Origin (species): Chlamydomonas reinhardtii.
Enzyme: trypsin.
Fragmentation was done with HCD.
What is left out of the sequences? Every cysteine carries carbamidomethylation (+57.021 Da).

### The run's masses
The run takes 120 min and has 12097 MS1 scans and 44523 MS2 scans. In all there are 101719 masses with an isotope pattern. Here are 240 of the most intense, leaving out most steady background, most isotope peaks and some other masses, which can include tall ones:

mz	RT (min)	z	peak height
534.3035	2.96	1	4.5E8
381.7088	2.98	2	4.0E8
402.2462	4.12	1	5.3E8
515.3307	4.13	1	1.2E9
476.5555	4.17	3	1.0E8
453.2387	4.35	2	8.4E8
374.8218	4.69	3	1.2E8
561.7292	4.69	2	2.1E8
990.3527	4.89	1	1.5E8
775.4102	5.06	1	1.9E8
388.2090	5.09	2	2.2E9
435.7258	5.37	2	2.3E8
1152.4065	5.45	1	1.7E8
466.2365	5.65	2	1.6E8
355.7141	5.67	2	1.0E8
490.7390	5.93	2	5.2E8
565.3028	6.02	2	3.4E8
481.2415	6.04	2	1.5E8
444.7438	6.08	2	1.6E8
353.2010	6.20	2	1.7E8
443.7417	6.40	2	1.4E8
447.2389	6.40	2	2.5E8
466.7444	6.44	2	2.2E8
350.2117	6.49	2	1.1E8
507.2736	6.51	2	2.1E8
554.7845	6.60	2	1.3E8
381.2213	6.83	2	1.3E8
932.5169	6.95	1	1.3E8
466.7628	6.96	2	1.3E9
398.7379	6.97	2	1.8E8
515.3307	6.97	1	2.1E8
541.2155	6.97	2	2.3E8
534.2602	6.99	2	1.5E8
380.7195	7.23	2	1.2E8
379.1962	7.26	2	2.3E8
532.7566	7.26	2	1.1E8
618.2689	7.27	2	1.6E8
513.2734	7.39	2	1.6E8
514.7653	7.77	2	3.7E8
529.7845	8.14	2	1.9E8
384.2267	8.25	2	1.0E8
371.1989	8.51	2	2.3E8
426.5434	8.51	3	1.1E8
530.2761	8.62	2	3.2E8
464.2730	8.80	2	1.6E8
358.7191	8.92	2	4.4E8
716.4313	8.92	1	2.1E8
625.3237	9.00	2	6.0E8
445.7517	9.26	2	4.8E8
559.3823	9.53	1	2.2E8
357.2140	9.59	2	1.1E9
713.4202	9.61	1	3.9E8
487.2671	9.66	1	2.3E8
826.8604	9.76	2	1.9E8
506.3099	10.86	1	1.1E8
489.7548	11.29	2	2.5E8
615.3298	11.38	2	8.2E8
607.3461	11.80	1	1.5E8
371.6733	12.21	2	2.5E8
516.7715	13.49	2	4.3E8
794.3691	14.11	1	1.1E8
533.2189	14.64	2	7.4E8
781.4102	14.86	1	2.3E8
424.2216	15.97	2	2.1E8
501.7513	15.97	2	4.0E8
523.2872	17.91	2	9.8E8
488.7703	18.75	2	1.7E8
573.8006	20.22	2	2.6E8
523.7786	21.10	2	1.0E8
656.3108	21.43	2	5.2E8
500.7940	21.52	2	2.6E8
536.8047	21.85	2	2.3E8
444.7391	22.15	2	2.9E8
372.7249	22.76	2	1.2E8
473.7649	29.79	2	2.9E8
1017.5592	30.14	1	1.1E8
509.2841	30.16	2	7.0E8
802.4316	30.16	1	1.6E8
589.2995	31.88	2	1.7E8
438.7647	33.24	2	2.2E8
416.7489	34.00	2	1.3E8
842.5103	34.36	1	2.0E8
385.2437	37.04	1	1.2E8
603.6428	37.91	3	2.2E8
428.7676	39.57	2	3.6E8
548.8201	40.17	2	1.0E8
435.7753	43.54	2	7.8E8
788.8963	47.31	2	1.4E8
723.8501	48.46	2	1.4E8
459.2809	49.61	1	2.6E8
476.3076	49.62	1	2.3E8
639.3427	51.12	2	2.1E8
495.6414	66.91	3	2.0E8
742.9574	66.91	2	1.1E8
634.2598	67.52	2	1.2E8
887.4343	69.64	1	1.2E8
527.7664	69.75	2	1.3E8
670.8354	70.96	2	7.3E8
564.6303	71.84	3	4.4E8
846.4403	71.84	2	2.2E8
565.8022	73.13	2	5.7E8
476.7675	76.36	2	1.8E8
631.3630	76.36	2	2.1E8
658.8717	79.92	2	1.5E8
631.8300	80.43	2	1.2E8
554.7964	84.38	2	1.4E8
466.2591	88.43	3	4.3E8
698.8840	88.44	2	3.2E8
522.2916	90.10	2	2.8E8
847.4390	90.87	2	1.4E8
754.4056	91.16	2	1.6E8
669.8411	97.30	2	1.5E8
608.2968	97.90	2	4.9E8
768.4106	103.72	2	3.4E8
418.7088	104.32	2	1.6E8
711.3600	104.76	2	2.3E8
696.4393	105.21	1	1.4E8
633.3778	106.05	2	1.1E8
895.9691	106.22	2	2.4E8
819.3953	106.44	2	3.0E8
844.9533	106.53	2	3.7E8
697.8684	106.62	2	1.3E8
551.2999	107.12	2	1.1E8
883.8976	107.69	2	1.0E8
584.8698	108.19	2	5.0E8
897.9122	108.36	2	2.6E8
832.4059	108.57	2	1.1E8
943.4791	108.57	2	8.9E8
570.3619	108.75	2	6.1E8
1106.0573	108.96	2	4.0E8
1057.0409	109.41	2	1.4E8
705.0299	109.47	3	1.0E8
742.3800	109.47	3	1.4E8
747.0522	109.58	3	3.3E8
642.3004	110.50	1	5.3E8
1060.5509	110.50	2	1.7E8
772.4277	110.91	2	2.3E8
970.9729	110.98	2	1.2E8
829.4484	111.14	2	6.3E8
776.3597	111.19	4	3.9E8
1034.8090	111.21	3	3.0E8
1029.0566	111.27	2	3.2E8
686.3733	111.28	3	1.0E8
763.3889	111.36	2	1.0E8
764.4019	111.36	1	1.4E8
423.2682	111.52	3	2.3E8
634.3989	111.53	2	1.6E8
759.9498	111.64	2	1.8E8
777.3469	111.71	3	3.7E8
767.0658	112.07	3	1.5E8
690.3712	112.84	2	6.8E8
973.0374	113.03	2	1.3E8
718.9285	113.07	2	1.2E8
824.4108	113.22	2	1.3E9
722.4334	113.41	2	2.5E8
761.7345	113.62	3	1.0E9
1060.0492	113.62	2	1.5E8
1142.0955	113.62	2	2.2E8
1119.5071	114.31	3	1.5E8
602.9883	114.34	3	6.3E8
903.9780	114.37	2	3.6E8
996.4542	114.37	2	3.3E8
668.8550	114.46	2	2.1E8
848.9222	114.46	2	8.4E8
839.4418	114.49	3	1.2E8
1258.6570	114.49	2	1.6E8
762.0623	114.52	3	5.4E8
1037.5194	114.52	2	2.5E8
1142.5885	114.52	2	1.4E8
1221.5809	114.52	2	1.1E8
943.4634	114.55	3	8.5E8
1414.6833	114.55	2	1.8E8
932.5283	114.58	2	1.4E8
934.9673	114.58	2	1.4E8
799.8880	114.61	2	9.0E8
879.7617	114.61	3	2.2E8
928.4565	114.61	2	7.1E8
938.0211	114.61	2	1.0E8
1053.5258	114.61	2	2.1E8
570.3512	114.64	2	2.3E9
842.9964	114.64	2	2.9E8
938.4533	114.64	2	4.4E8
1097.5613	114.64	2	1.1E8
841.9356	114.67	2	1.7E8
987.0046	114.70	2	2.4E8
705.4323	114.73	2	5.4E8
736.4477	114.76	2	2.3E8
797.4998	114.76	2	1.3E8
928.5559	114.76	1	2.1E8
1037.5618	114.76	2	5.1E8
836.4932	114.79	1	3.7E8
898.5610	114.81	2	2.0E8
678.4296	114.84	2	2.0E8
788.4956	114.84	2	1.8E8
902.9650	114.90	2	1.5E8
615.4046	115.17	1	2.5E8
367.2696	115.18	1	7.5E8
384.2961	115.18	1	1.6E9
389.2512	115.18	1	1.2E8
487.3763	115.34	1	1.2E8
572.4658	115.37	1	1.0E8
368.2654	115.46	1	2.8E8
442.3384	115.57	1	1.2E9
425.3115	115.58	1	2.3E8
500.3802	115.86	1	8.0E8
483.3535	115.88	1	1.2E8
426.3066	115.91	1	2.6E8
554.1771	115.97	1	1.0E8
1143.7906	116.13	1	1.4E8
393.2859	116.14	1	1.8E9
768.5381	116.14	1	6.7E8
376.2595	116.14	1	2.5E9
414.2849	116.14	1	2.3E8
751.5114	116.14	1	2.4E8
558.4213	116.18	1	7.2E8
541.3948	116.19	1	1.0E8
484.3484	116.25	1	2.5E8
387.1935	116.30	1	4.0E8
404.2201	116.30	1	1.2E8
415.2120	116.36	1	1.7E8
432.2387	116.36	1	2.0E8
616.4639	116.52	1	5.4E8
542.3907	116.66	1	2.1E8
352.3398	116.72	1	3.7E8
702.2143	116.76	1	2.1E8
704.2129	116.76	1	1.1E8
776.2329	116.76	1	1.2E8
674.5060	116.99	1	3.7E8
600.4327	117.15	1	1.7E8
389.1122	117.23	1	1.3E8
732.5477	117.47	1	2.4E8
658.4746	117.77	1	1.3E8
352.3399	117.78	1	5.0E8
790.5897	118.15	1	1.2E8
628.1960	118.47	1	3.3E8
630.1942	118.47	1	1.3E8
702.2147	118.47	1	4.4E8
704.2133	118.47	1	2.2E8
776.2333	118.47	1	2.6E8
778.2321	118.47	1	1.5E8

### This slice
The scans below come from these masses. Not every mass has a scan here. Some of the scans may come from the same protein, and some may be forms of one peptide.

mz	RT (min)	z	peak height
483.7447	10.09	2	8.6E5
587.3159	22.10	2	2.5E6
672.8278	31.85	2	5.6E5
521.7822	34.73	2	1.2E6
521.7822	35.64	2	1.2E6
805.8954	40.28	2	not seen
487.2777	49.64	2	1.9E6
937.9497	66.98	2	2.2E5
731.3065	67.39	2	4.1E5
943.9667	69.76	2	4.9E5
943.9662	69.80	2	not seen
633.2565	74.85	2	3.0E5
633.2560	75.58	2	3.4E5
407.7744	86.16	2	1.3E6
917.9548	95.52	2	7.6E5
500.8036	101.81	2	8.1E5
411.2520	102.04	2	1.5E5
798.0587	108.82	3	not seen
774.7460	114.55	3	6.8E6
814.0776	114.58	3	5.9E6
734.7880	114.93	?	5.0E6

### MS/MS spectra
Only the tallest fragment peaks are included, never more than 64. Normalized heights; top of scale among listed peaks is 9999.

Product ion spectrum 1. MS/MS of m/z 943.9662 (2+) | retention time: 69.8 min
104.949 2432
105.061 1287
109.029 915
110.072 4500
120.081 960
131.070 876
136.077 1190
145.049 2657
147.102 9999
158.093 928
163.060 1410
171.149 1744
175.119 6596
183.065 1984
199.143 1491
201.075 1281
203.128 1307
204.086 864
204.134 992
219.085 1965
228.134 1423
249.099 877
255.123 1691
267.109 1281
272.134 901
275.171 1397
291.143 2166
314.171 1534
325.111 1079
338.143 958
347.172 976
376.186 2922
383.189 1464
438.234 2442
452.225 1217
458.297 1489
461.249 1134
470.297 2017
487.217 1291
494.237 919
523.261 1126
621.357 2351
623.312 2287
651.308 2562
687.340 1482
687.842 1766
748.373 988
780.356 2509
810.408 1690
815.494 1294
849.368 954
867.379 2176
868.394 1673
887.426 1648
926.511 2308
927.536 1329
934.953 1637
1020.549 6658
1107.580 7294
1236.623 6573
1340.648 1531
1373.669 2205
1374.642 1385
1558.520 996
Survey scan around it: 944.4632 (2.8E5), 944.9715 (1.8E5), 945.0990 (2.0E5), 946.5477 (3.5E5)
Best candidate: VVDEAHESPISSIAYNR - high
Ion assignments: 110.072 = imm(H); 136.077 = imm(Y); 158.093 = y1-17; 171.149 = a2; 175.119 = y1; 199.143 = b2; 249.099 = int. HE-18; 267.109 = int. HE; 272.134 = y2-17; 314.171 = b3; 338.143 = int. EAH; 452.225 = y3; 523.261 = y4; 623.312 = a6; 651.308 = b6; 687.340 = y12^2; 687.842 = y12^2+i; 780.356 = b7; 810.408 = y7; 849.368 = b8-18; 867.379 = b8; 934.953 = precursor-18^2; 1020.549 = y9; 1107.580 = y10; 1236.623 = y11; 1373.669 = y12

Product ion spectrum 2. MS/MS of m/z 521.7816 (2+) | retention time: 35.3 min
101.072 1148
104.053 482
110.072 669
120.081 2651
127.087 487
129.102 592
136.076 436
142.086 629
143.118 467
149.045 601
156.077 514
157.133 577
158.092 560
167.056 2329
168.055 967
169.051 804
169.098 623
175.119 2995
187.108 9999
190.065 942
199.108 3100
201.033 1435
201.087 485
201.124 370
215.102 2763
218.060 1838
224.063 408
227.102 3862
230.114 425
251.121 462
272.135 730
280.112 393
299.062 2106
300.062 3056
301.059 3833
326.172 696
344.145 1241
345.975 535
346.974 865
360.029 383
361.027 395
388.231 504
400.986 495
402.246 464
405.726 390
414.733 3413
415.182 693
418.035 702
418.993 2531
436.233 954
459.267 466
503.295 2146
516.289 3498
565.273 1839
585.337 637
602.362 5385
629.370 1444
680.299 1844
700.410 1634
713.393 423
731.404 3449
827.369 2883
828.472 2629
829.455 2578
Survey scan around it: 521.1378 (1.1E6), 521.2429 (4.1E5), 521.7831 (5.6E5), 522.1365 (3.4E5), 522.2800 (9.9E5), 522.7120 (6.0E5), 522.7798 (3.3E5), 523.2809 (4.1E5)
Best candidate: DVPEVTQVR - high
Ion assignments: 101.072 = imm(Q); 158.092 = y1-17; 175.119 = y1; 187.108 = a2; 215.102 = b2; 326.172 = int. VPE; 402.246 = y3; 405.726 = y7-18^2; 414.733 = y7^2; 503.295 = y4; 585.337 = y5-17; 602.362 = y5; 713.393 = y6-18; 731.404 = y6

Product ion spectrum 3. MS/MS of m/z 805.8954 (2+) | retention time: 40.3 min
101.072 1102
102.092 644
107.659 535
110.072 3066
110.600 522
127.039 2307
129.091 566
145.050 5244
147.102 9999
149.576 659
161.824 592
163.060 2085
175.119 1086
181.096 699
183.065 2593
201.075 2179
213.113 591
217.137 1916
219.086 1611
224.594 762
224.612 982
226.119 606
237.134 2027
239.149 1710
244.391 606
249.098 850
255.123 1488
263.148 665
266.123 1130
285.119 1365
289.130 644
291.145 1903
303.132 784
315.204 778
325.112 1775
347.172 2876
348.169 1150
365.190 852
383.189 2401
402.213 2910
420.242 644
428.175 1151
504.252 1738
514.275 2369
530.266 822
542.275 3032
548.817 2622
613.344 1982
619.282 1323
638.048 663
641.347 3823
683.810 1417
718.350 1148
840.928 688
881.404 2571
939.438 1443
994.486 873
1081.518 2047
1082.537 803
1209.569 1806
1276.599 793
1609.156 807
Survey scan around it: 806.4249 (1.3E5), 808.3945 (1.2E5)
Best candidate: TGGSVQSIYVDNTNR - high
Ion assignments: 101.072 = imm(Q); 175.119 = y1; 285.119 = b4-18; 303.132 = b4; 504.252 = y4; 530.266 = b6; 619.282 = y5; 718.350 = y6; 881.404 = y7; 994.486 = y8; 1081.518 = y9; 1209.569 = y10

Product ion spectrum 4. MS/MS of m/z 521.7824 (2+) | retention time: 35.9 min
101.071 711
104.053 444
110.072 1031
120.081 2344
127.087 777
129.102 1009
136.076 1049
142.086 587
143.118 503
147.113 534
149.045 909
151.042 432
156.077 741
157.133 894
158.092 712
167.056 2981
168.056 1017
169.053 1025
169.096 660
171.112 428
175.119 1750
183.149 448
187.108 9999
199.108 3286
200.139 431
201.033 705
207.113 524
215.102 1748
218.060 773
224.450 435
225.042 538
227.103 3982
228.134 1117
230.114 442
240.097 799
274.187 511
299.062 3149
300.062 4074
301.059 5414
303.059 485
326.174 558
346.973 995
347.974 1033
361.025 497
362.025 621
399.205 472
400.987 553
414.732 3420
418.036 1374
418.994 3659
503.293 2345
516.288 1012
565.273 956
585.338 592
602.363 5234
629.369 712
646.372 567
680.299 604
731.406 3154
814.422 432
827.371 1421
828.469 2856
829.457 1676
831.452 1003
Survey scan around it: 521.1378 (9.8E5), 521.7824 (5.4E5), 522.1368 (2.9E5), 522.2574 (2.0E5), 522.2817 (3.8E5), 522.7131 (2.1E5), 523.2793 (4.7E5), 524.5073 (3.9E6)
The same precursor as scan 2. The peaks in common include that scan's b2, y1, y4, y5, y6 and y7^2.
Best candidate: DVPEVTQVR - high
Ion assignments: 101.071 = imm(Q); 158.092 = y1-17; 175.119 = y1; 187.108 = a2; 215.102 = b2; 274.187 = y2; 326.174 = int. VPE; 414.732 = y7^2; 503.293 = y4; 585.338 = y5-17; 602.363 = y5; 731.406 = y6

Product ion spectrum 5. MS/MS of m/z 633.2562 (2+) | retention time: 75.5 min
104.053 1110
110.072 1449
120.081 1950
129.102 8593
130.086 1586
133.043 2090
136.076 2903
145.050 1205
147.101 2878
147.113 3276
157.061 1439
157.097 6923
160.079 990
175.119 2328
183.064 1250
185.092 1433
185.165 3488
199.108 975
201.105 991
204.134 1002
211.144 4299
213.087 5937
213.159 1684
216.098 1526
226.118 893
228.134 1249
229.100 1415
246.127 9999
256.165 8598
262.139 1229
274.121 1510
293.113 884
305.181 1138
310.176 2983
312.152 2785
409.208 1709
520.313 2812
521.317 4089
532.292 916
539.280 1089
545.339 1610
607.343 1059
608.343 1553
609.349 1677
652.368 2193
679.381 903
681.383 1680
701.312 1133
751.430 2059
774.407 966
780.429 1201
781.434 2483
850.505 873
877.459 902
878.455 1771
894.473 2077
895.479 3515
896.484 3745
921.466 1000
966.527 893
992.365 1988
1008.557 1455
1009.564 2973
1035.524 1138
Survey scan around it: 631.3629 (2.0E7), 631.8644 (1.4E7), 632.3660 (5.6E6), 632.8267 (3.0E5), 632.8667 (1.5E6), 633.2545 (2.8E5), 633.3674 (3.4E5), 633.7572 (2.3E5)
Best candidate: CICMYEFDK - high
Ion assignments: 104.053 = imm(M); 120.081 = imm(F); 129.102 = y1-18; 130.086 = y1-17; 133.043 = a1; 136.076 = imm(Y); 147.113 = y1; 246.127 = a2; 262.139 = y2; 274.121 = b2; 409.208 = y3; 701.312 = y5

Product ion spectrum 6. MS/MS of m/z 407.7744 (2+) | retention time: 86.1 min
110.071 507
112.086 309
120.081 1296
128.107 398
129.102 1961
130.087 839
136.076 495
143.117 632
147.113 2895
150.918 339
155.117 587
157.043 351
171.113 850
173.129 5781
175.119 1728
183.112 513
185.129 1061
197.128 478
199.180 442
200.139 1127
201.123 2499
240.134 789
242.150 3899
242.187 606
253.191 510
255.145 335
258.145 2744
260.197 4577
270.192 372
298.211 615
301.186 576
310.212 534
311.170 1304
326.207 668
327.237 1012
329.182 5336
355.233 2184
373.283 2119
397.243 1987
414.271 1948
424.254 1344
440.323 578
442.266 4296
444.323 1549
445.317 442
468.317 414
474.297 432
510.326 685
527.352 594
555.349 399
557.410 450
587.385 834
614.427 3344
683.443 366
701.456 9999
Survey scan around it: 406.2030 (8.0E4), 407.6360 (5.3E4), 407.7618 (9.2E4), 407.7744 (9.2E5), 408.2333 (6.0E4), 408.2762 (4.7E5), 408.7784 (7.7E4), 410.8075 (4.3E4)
Best candidate: ISGLALLK - high
Ion assignments: 129.102 = y1-18; 130.087 = y1-17; 143.117 = int. GL-28; 147.113 = y1; 171.113 = int. GL; 173.129 = a2; 183.112 = b2-18; 185.129 = int. LA; 201.123 = b2; 240.134 = b3-18; 242.150 = int. GLA; 242.187 = y2-18; 258.145 = b3; 260.197 = y2; 298.211 = int. LAL; 329.182 = int. SGLA; 355.233 = int. GLAL; 373.283 = y3; 414.271 = a5; 424.254 = b5-18; 442.266 = b5; 444.323 = y4; 555.349 = b6; 557.410 = y5; 614.427 = y6; 683.443 = y7-18; 701.456 = y7

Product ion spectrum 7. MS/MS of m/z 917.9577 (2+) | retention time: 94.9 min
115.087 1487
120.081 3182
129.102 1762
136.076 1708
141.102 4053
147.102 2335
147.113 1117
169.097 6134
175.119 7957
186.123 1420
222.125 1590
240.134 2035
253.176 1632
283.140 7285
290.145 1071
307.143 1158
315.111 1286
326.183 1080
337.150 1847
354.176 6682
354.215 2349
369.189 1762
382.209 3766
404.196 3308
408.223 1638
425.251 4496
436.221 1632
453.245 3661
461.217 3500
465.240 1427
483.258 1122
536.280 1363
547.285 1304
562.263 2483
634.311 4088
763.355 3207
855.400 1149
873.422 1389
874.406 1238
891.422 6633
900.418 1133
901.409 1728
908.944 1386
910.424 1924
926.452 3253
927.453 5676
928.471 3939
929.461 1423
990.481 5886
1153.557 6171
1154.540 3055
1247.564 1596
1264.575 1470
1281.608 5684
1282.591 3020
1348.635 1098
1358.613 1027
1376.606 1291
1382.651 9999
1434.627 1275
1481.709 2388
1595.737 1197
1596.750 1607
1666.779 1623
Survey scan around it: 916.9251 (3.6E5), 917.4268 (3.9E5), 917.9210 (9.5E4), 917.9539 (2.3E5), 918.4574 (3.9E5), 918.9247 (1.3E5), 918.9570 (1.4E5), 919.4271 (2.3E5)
Best candidate: APANVTQYVQESSGLDR - fairly high
Ion assignments: 136.076 = imm(Y); 141.102 = a2; 169.097 = b2; 175.119 = y1; 222.125 = b3-18; 240.134 = b3; 283.140 = int. PAN; 290.145 = y2; 326.183 = a4; 337.150 = b4-17; 354.176 = b4; 382.209 = int. PANV; 425.251 = a5; 436.221 = b5-17; 453.245 = b5; 483.258 = int. PANVT; 536.280 = b6-18; 547.285 = y5; 634.311 = y6; 763.355 = y7; 891.422 = y8; 908.944 = precursor-18^2; 927.453 = b9-17; 990.481 = y9; 1153.557 = y10; 1264.575 = y11-17; 1281.608 = y11; 1358.613 = b13-17; 1382.651 = y12; 1481.709 = y13; 1595.737 = y14; 1596.750 = y14+i; 1666.779 = y15

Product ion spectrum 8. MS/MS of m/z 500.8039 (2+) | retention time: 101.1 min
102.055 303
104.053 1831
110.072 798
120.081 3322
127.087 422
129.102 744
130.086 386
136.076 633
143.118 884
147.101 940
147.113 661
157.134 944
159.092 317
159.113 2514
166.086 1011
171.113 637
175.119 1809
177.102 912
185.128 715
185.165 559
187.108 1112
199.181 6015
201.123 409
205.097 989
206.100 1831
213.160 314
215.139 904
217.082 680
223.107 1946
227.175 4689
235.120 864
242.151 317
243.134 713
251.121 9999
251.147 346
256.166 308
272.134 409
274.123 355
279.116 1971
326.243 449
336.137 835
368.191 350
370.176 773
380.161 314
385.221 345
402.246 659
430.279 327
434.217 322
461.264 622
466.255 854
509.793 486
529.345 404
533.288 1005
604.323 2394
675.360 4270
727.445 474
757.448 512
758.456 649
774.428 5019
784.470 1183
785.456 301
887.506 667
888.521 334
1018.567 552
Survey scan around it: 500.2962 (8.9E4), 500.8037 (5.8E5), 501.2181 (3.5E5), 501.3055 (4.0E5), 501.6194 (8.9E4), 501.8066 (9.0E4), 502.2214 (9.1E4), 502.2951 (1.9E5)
Best candidate: LLVAAMLNR - high
Ion assignments: 104.053 = imm(M); 175.119 = y1; 199.181 = a2; 227.175 = b2; 242.151 = int. VAA; 272.134 = y2-17; 274.123 = int. AAM; 326.243 = b3; 385.221 = y3-17; 402.246 = y3; 533.288 = y4; 604.323 = y5; 675.360 = y6; 774.428 = y7; 887.506 = y8

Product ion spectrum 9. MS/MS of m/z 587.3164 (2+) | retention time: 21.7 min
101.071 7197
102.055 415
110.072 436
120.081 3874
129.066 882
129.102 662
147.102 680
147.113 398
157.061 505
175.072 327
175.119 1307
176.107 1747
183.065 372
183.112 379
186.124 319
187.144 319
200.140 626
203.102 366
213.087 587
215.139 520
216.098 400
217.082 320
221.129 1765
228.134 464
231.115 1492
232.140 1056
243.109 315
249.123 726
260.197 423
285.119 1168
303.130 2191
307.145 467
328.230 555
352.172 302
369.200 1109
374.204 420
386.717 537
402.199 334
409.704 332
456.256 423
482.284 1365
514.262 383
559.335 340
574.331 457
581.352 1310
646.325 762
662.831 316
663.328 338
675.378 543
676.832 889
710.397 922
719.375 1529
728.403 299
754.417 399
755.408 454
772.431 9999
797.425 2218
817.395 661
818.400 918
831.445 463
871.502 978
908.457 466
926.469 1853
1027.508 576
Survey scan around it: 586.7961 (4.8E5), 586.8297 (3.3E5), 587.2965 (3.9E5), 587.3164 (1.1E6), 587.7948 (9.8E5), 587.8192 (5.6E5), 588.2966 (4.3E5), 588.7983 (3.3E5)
Best candidate: SSQVPTGTLGAR - high
Ion assignments: 101.071 = imm(Q); 157.061 = b2-18; 175.072 = b2; 175.119 = y1; 285.119 = b3-18; 303.130 = b3; 374.204 = a4; 386.717 = y8^2; 402.199 = b4; 574.331 = y6; 675.378 = y7; 754.417 = y8-18; 755.408 = y8-17; 772.431 = y8; 871.502 = y9
Probably co-isolated: FTESEVIHGR, 2+, precursor 587.80. Ions: 232.140 = y2; 249.123 = b2; 369.200 = y3; 482.284 = y4; 581.352 = y5; 710.397 = y6; 797.425 = y7; 926.469 = y8

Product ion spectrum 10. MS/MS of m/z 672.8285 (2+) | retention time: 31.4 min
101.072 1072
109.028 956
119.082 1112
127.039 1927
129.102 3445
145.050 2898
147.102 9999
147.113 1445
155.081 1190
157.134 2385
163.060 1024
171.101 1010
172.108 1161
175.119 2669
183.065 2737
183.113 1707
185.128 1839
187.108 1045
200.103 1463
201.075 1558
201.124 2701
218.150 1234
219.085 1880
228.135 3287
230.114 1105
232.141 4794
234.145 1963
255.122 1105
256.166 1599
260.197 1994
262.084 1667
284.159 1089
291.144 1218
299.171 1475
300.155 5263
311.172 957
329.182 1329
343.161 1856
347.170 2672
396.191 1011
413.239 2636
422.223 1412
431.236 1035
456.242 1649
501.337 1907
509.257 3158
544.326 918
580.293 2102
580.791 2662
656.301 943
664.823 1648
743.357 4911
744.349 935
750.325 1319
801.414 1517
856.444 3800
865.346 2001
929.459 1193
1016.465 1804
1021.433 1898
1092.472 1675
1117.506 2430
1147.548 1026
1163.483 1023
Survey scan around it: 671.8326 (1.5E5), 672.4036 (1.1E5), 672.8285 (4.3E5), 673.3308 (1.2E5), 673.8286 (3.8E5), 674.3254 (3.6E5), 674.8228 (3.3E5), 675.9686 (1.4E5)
Best candidate: GAVTCLAYSSTSK - high
Ion assignments: 101.072 = a2; 129.102 = y1-18; 147.113 = y1; 228.135 = b3; 234.145 = y2; 311.172 = b4-18; 329.182 = b4; 422.223 = y4; 509.257 = y5; 743.357 = y7; 856.444 = y8; 1016.465 = y9; 1117.506 = y10

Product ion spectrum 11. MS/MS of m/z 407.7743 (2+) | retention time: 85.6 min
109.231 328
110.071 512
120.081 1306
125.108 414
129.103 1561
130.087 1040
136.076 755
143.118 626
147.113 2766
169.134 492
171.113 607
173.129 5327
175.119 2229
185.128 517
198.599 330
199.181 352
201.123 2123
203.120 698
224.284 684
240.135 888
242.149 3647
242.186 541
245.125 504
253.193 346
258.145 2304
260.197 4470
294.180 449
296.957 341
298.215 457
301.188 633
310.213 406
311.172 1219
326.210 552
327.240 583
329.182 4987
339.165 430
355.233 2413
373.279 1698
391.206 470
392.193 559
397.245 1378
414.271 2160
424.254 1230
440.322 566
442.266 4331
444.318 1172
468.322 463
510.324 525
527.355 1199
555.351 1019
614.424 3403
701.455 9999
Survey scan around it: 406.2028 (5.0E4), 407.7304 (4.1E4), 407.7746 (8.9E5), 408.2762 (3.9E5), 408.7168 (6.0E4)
Same precursor as scan 6. Recurring here: scan 6's b5, b6, y1, y2, y3, y4, y6 and y7.
Best candidate: ISGLALLK - high
Ion assignments: 129.103 = y1-18; 130.087 = y1-17; 143.118 = int. GL-28; 147.113 = y1; 171.113 = int. GL; 173.129 = a2; 185.128 = int. LA; 201.123 = b2; 240.135 = b3-18; 242.149 = int. GLA; 242.186 = y2-18; 258.145 = b3; 260.197 = y2; 298.215 = int. LAL; 329.182 = int. SGLA; 355.233 = int. GLAL; 373.279 = y3; 414.271 = a5; 424.254 = b5-18; 442.266 = b5; 444.318 = y4; 527.355 = a6; 555.351 = b6; 614.424 = y6; 701.455 = y7

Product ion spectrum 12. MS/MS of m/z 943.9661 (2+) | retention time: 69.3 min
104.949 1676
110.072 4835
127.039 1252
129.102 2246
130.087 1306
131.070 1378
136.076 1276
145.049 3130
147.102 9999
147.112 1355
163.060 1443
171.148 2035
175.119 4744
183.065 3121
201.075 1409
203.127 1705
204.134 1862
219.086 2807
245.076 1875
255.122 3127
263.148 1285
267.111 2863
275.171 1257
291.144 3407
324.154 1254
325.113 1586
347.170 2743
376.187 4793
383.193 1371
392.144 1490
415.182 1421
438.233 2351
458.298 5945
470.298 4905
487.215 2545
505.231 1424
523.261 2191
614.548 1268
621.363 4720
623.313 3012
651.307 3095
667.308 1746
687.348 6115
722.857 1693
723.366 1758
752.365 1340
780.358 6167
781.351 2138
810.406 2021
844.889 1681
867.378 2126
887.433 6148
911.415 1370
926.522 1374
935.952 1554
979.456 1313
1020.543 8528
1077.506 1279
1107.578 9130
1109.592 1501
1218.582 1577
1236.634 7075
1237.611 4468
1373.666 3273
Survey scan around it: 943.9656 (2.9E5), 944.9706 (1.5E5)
Same precursor as scan 1. Shared peaks include scan 1's y1, y4, y7, y9, y10, y11, y12 and y12^2.
Best candidate: VVDEAHESPISSIAYNR - high
Ion assignments: 110.072 = imm(H); 136.076 = imm(Y); 171.148 = a2; 175.119 = y1; 415.182 = int. VDEA; 523.261 = y4; 623.313 = a6; 651.307 = b6; 687.348 = y12^2; 722.857 = y13^2; 723.366 = y6; 780.358 = b7; 810.406 = y7; 844.889 = y15^2; 867.378 = b8; 1020.543 = y9; 1077.506 = b10; 1107.578 = y10; 1236.634 = y11; 1373.666 = y12

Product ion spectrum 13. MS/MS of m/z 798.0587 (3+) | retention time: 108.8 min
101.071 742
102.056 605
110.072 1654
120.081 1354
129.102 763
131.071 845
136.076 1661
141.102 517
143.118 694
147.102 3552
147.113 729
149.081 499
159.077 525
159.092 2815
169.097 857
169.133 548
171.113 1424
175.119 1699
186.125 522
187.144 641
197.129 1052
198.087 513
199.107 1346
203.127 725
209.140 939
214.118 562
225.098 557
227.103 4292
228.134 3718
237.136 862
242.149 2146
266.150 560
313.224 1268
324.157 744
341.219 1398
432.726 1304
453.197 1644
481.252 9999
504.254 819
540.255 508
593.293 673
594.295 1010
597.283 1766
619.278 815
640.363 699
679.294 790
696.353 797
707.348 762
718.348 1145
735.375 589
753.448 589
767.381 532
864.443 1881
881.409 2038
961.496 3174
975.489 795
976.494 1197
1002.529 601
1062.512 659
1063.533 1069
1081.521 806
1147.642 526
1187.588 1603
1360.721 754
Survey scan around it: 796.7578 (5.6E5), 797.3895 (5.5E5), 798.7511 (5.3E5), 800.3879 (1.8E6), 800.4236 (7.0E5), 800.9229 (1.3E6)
Best candidate: LQQFTYTGGSVQSIYVDNTNR as its M+1 isotope - fairly high
Ion assignments: 101.071 = imm(Q); 120.081 = imm(F); 136.076 = imm(Y); 175.119 = y1; 242.149 = b2; 504.254 = y4; 619.278 = y5; 718.348 = y6; 881.409 = y7; 976.494 = y8-18; 1081.521 = y9

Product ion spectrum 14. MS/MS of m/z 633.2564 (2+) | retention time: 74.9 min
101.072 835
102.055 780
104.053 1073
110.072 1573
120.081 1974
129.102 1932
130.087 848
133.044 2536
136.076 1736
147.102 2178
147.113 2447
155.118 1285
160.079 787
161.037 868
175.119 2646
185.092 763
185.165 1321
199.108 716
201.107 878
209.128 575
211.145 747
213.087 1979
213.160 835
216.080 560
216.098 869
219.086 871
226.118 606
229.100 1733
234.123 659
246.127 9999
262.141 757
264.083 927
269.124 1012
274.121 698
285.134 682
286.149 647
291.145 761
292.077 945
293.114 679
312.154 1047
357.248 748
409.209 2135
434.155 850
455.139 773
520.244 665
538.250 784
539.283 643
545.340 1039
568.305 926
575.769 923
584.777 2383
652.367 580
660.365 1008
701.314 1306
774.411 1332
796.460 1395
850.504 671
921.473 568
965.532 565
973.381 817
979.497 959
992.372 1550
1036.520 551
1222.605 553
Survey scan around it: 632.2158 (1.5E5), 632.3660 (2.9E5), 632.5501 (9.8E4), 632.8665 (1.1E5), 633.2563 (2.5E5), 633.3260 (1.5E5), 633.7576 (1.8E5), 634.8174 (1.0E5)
Same precursor as scan 5. Recurring here: scan 5's b2, y1, y2, y3 and y5.
Best candidate: CICMYEFDK - high
Ion assignments: 102.055 = imm(E); 104.053 = imm(M); 120.081 = imm(F); 129.102 = y1-18; 130.087 = y1-17; 133.044 = a1; 136.076 = imm(Y); 147.113 = y1; 246.127 = a2; 262.141 = y2; 274.121 = b2; 409.209 = y3; 434.155 = b3; 455.139 = int. CMY; 520.244 = y4-18; 538.250 = y4; 701.314 = y5; 992.372 = y7

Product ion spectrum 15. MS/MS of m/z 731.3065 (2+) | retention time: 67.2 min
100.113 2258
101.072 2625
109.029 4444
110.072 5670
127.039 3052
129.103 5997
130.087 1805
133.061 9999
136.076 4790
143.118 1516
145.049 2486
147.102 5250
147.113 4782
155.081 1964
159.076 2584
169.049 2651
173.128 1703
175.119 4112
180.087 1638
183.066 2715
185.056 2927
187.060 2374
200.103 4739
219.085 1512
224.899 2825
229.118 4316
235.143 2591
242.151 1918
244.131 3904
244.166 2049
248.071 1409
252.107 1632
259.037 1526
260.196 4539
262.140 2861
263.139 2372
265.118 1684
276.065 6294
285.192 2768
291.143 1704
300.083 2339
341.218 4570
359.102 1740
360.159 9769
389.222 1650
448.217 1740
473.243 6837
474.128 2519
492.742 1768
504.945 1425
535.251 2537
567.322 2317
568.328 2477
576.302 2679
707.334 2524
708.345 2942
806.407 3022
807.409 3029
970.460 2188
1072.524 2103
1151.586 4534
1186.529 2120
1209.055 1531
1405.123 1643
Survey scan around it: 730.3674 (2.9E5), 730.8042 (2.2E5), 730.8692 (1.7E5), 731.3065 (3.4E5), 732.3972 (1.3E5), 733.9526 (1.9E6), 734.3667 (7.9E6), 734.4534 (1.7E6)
Best candidate: DCDTYVTASWDK as its M+1 isotope - high
Ion assignments: 129.103 = y1-18; 130.087 = y1-17; 136.076 = imm(Y); 147.113 = y1; 244.131 = y2-18; 248.071 = a2; 262.140 = y2; 276.065 = b2; 448.217 = y3; 474.128 = b4-18; 535.251 = y4; 707.334 = y6; 806.407 = y7; 807.409 = y7+i

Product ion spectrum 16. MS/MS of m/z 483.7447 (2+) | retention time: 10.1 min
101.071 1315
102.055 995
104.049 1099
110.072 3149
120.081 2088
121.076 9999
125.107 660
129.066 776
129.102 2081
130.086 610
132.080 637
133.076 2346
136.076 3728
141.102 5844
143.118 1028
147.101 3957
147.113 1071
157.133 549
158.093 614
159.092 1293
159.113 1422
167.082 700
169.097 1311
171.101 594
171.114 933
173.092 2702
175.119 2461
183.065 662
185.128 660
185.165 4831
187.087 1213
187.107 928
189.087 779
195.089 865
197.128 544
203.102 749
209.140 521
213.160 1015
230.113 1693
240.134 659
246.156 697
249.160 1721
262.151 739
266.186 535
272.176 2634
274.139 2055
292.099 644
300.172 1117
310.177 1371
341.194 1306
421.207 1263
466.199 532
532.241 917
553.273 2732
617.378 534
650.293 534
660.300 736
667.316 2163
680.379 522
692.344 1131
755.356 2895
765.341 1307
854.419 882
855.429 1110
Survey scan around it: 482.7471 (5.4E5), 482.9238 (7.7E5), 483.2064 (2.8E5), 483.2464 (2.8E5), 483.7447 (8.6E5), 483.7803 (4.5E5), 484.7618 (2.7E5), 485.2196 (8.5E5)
Best candidate: LWNPDGHK - high
Ion assignments: 110.072 = imm(H); 129.102 = y1-18; 130.086 = y1-17; 147.113 = y1; 159.092 = imm(W); 272.176 = a2; 300.172 = b2; 341.194 = y3; 553.273 = y5; 650.293 = y6-17; 667.316 = y6

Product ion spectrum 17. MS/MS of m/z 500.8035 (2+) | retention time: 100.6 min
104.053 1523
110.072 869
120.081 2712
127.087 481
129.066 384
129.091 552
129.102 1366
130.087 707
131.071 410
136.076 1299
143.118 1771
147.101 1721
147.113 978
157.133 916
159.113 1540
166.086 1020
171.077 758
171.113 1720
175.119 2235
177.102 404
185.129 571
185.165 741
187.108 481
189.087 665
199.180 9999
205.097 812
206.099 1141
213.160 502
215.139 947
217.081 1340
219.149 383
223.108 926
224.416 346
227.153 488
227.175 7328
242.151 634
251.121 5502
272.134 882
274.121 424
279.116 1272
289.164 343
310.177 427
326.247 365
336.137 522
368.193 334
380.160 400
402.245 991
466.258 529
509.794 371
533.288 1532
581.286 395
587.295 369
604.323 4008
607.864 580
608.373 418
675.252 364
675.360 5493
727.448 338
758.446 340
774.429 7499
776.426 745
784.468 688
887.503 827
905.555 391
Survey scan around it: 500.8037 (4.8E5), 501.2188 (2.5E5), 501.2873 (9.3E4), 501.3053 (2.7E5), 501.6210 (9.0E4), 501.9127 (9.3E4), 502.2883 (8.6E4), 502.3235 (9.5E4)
Same precursor as scan 8. Recurring here: scan 8's b2, b3, y1, y3, y4, y5, y6 and y7.
Best candidate: LLVAAMLNR - high
Ion assignments: 104.053 = imm(M); 143.118 = int. VA-28; 171.113 = int. VA; 175.119 = y1; 185.165 = int. LV-28; 199.180 = a2; 213.160 = int. LV; 227.175 = b2; 242.151 = int. VAA; 272.134 = y2-17; 274.121 = int. AAM; 289.164 = y2; 326.247 = b3; 402.245 = y3; 533.288 = y4; 587.295 = y5-17; 604.323 = y5; 675.360 = y6; 774.429 = y7

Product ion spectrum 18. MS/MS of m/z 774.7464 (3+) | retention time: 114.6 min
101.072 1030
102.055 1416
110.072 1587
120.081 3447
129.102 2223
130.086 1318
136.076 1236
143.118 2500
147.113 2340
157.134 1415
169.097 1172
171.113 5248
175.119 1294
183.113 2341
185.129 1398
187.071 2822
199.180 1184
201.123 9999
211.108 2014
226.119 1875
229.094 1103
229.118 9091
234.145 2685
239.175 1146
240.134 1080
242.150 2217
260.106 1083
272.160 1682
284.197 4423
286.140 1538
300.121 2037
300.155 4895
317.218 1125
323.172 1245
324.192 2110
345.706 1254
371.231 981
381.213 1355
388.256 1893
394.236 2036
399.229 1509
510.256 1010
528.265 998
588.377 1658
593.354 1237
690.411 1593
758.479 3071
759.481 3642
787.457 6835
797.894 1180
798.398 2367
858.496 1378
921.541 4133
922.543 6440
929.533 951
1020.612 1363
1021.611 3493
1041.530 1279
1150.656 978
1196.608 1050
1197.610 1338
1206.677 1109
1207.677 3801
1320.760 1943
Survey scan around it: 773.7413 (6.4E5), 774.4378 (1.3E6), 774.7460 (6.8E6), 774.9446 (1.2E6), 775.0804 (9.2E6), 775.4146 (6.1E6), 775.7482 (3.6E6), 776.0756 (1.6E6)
Best candidate: GILLQMAPSDVGPVHSLAWDSK as its M+1 isotope - medium
Ion assignments: 101.072 = imm(Q); 110.072 = imm(H); 129.102 = y1-18; 130.086 = y1-17; 143.118 = a2; 147.113 = y1; 171.113 = b2; 234.145 = y2; 284.197 = b3; 797.894 = y15^2; 798.398 = y15^2+i; 1196.608 = y11; 1197.610 = y11+i

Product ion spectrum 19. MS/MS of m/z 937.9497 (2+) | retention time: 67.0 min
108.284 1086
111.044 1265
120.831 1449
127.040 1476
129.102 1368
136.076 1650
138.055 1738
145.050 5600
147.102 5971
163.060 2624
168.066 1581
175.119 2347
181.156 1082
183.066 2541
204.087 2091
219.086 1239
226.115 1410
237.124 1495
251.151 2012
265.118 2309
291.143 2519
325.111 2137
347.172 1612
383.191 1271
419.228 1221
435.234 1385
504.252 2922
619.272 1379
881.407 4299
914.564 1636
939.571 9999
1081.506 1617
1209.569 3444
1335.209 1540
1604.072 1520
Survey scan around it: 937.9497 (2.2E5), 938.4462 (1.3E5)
Against scan 3, the neutral mass is about 264.11 Da heavier. The peaks in common include scan 3's y1, y4, y5, y9 and y10.
Best candidate: TYTGGSVQSIYVDNTNR - fairly high
Ion assignments: 136.076 = imm(Y); 175.119 = y1; 237.124 = a2; 265.118 = b2; 504.252 = y4; 619.272 = y5; 881.407 = b9; 1081.506 = y9; 1209.569 = y10

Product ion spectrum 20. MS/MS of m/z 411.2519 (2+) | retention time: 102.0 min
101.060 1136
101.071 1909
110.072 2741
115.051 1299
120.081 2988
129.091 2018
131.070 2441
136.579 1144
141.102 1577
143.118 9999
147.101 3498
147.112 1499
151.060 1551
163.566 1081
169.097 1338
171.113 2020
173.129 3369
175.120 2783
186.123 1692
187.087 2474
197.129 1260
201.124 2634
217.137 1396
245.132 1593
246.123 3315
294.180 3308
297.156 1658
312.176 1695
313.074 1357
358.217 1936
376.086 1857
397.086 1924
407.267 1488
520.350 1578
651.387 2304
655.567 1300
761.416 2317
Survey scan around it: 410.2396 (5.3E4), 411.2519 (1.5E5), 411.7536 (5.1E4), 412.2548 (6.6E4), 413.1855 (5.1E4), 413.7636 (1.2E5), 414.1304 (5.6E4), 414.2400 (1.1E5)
Best candidate: AVMLLFK - high
Ion assignments: 120.081 = imm(F); 143.118 = a2; 147.112 = y1; 171.113 = b2; 294.180 = y2; 358.217 = int. MLL; 407.267 = y3; 520.350 = y4; 651.387 = y5

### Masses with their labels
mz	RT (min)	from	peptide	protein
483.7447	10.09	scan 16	LWNPDGHK	Uncharacterized protein (A0A2K3E6T1)
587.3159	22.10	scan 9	SSQVPTGTLGAR	Uncharacterized protein (A0A2K3E6T1)
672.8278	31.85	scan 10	GAVTCLAYSSTSK	Uncharacterized protein (A0A2K3E6T1)
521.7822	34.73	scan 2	DVPEVTQVR	Uncharacterized protein (A0A2K3E6T1)
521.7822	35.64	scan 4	DVPEVTQVR	Uncharacterized protein (A0A2K3E6T1)
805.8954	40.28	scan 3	TGGSVQSIYVDNTNR	Uncharacterized protein (A0A2K3E6T1)
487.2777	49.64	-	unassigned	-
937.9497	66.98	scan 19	TYTGGSVQSIYVDNTNR	Uncharacterized protein (A0A2K3E6T1)
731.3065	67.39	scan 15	DCDTYVTASWDK as its M+1 isotope	Uncharacterized protein (A0A2K3E6T1)
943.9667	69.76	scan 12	VVDEAHESPISSIAYNR	Uncharacterized protein (A0A2K3E6T1)
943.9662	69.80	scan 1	VVDEAHESPISSIAYNR	Uncharacterized protein (A0A2K3E6T1)
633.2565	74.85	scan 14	CICMYEFDK	Uncharacterized protein (A0A2K3E6T1)
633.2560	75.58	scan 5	CICMYEFDK	Uncharacterized protein (A0A2K3E6T1)
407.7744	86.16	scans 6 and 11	ISGLALLK	Uncharacterized protein (A0A2K3E6T1)
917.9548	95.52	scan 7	APANVTQYVQESSGLDR	Uncharacterized protein (A0A2K3E6T1)
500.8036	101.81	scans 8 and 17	LLVAAMLNR	Uncharacterized protein (A0A2K3E6T1)
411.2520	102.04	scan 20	AVMLLFK	Uncharacterized protein (A0A2K3E6T1)
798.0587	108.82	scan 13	LQQFTYTGGSVQSIYVDNTNR as its M+1 isotope	Uncharacterized protein (A0A2K3E6T1)
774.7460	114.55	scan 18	GILLQMAPSDVGPVHSLAWDSK as its M+1 isotope (uncertain)	Uncharacterized protein (A0A2K3E6T1), if the peptide is right
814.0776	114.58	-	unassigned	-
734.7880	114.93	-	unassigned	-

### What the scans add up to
- Scans 1, 2, 3, 4, 5, 6, 7, 8, 9, 10, 11, 12, 13, 14, 15, 16, 17, 19 and 20: 14 peptides of Uncharacterized protein (CHLRE_01g032150v5, A0A2K3E6T1). These scans cover residues 8-24, 58-70, 119-125, 195-203, 291-307, 462-469, 595-603, 622-659, 690-701 and 865-876 of its 900 residues. Scan 18 may belong here too.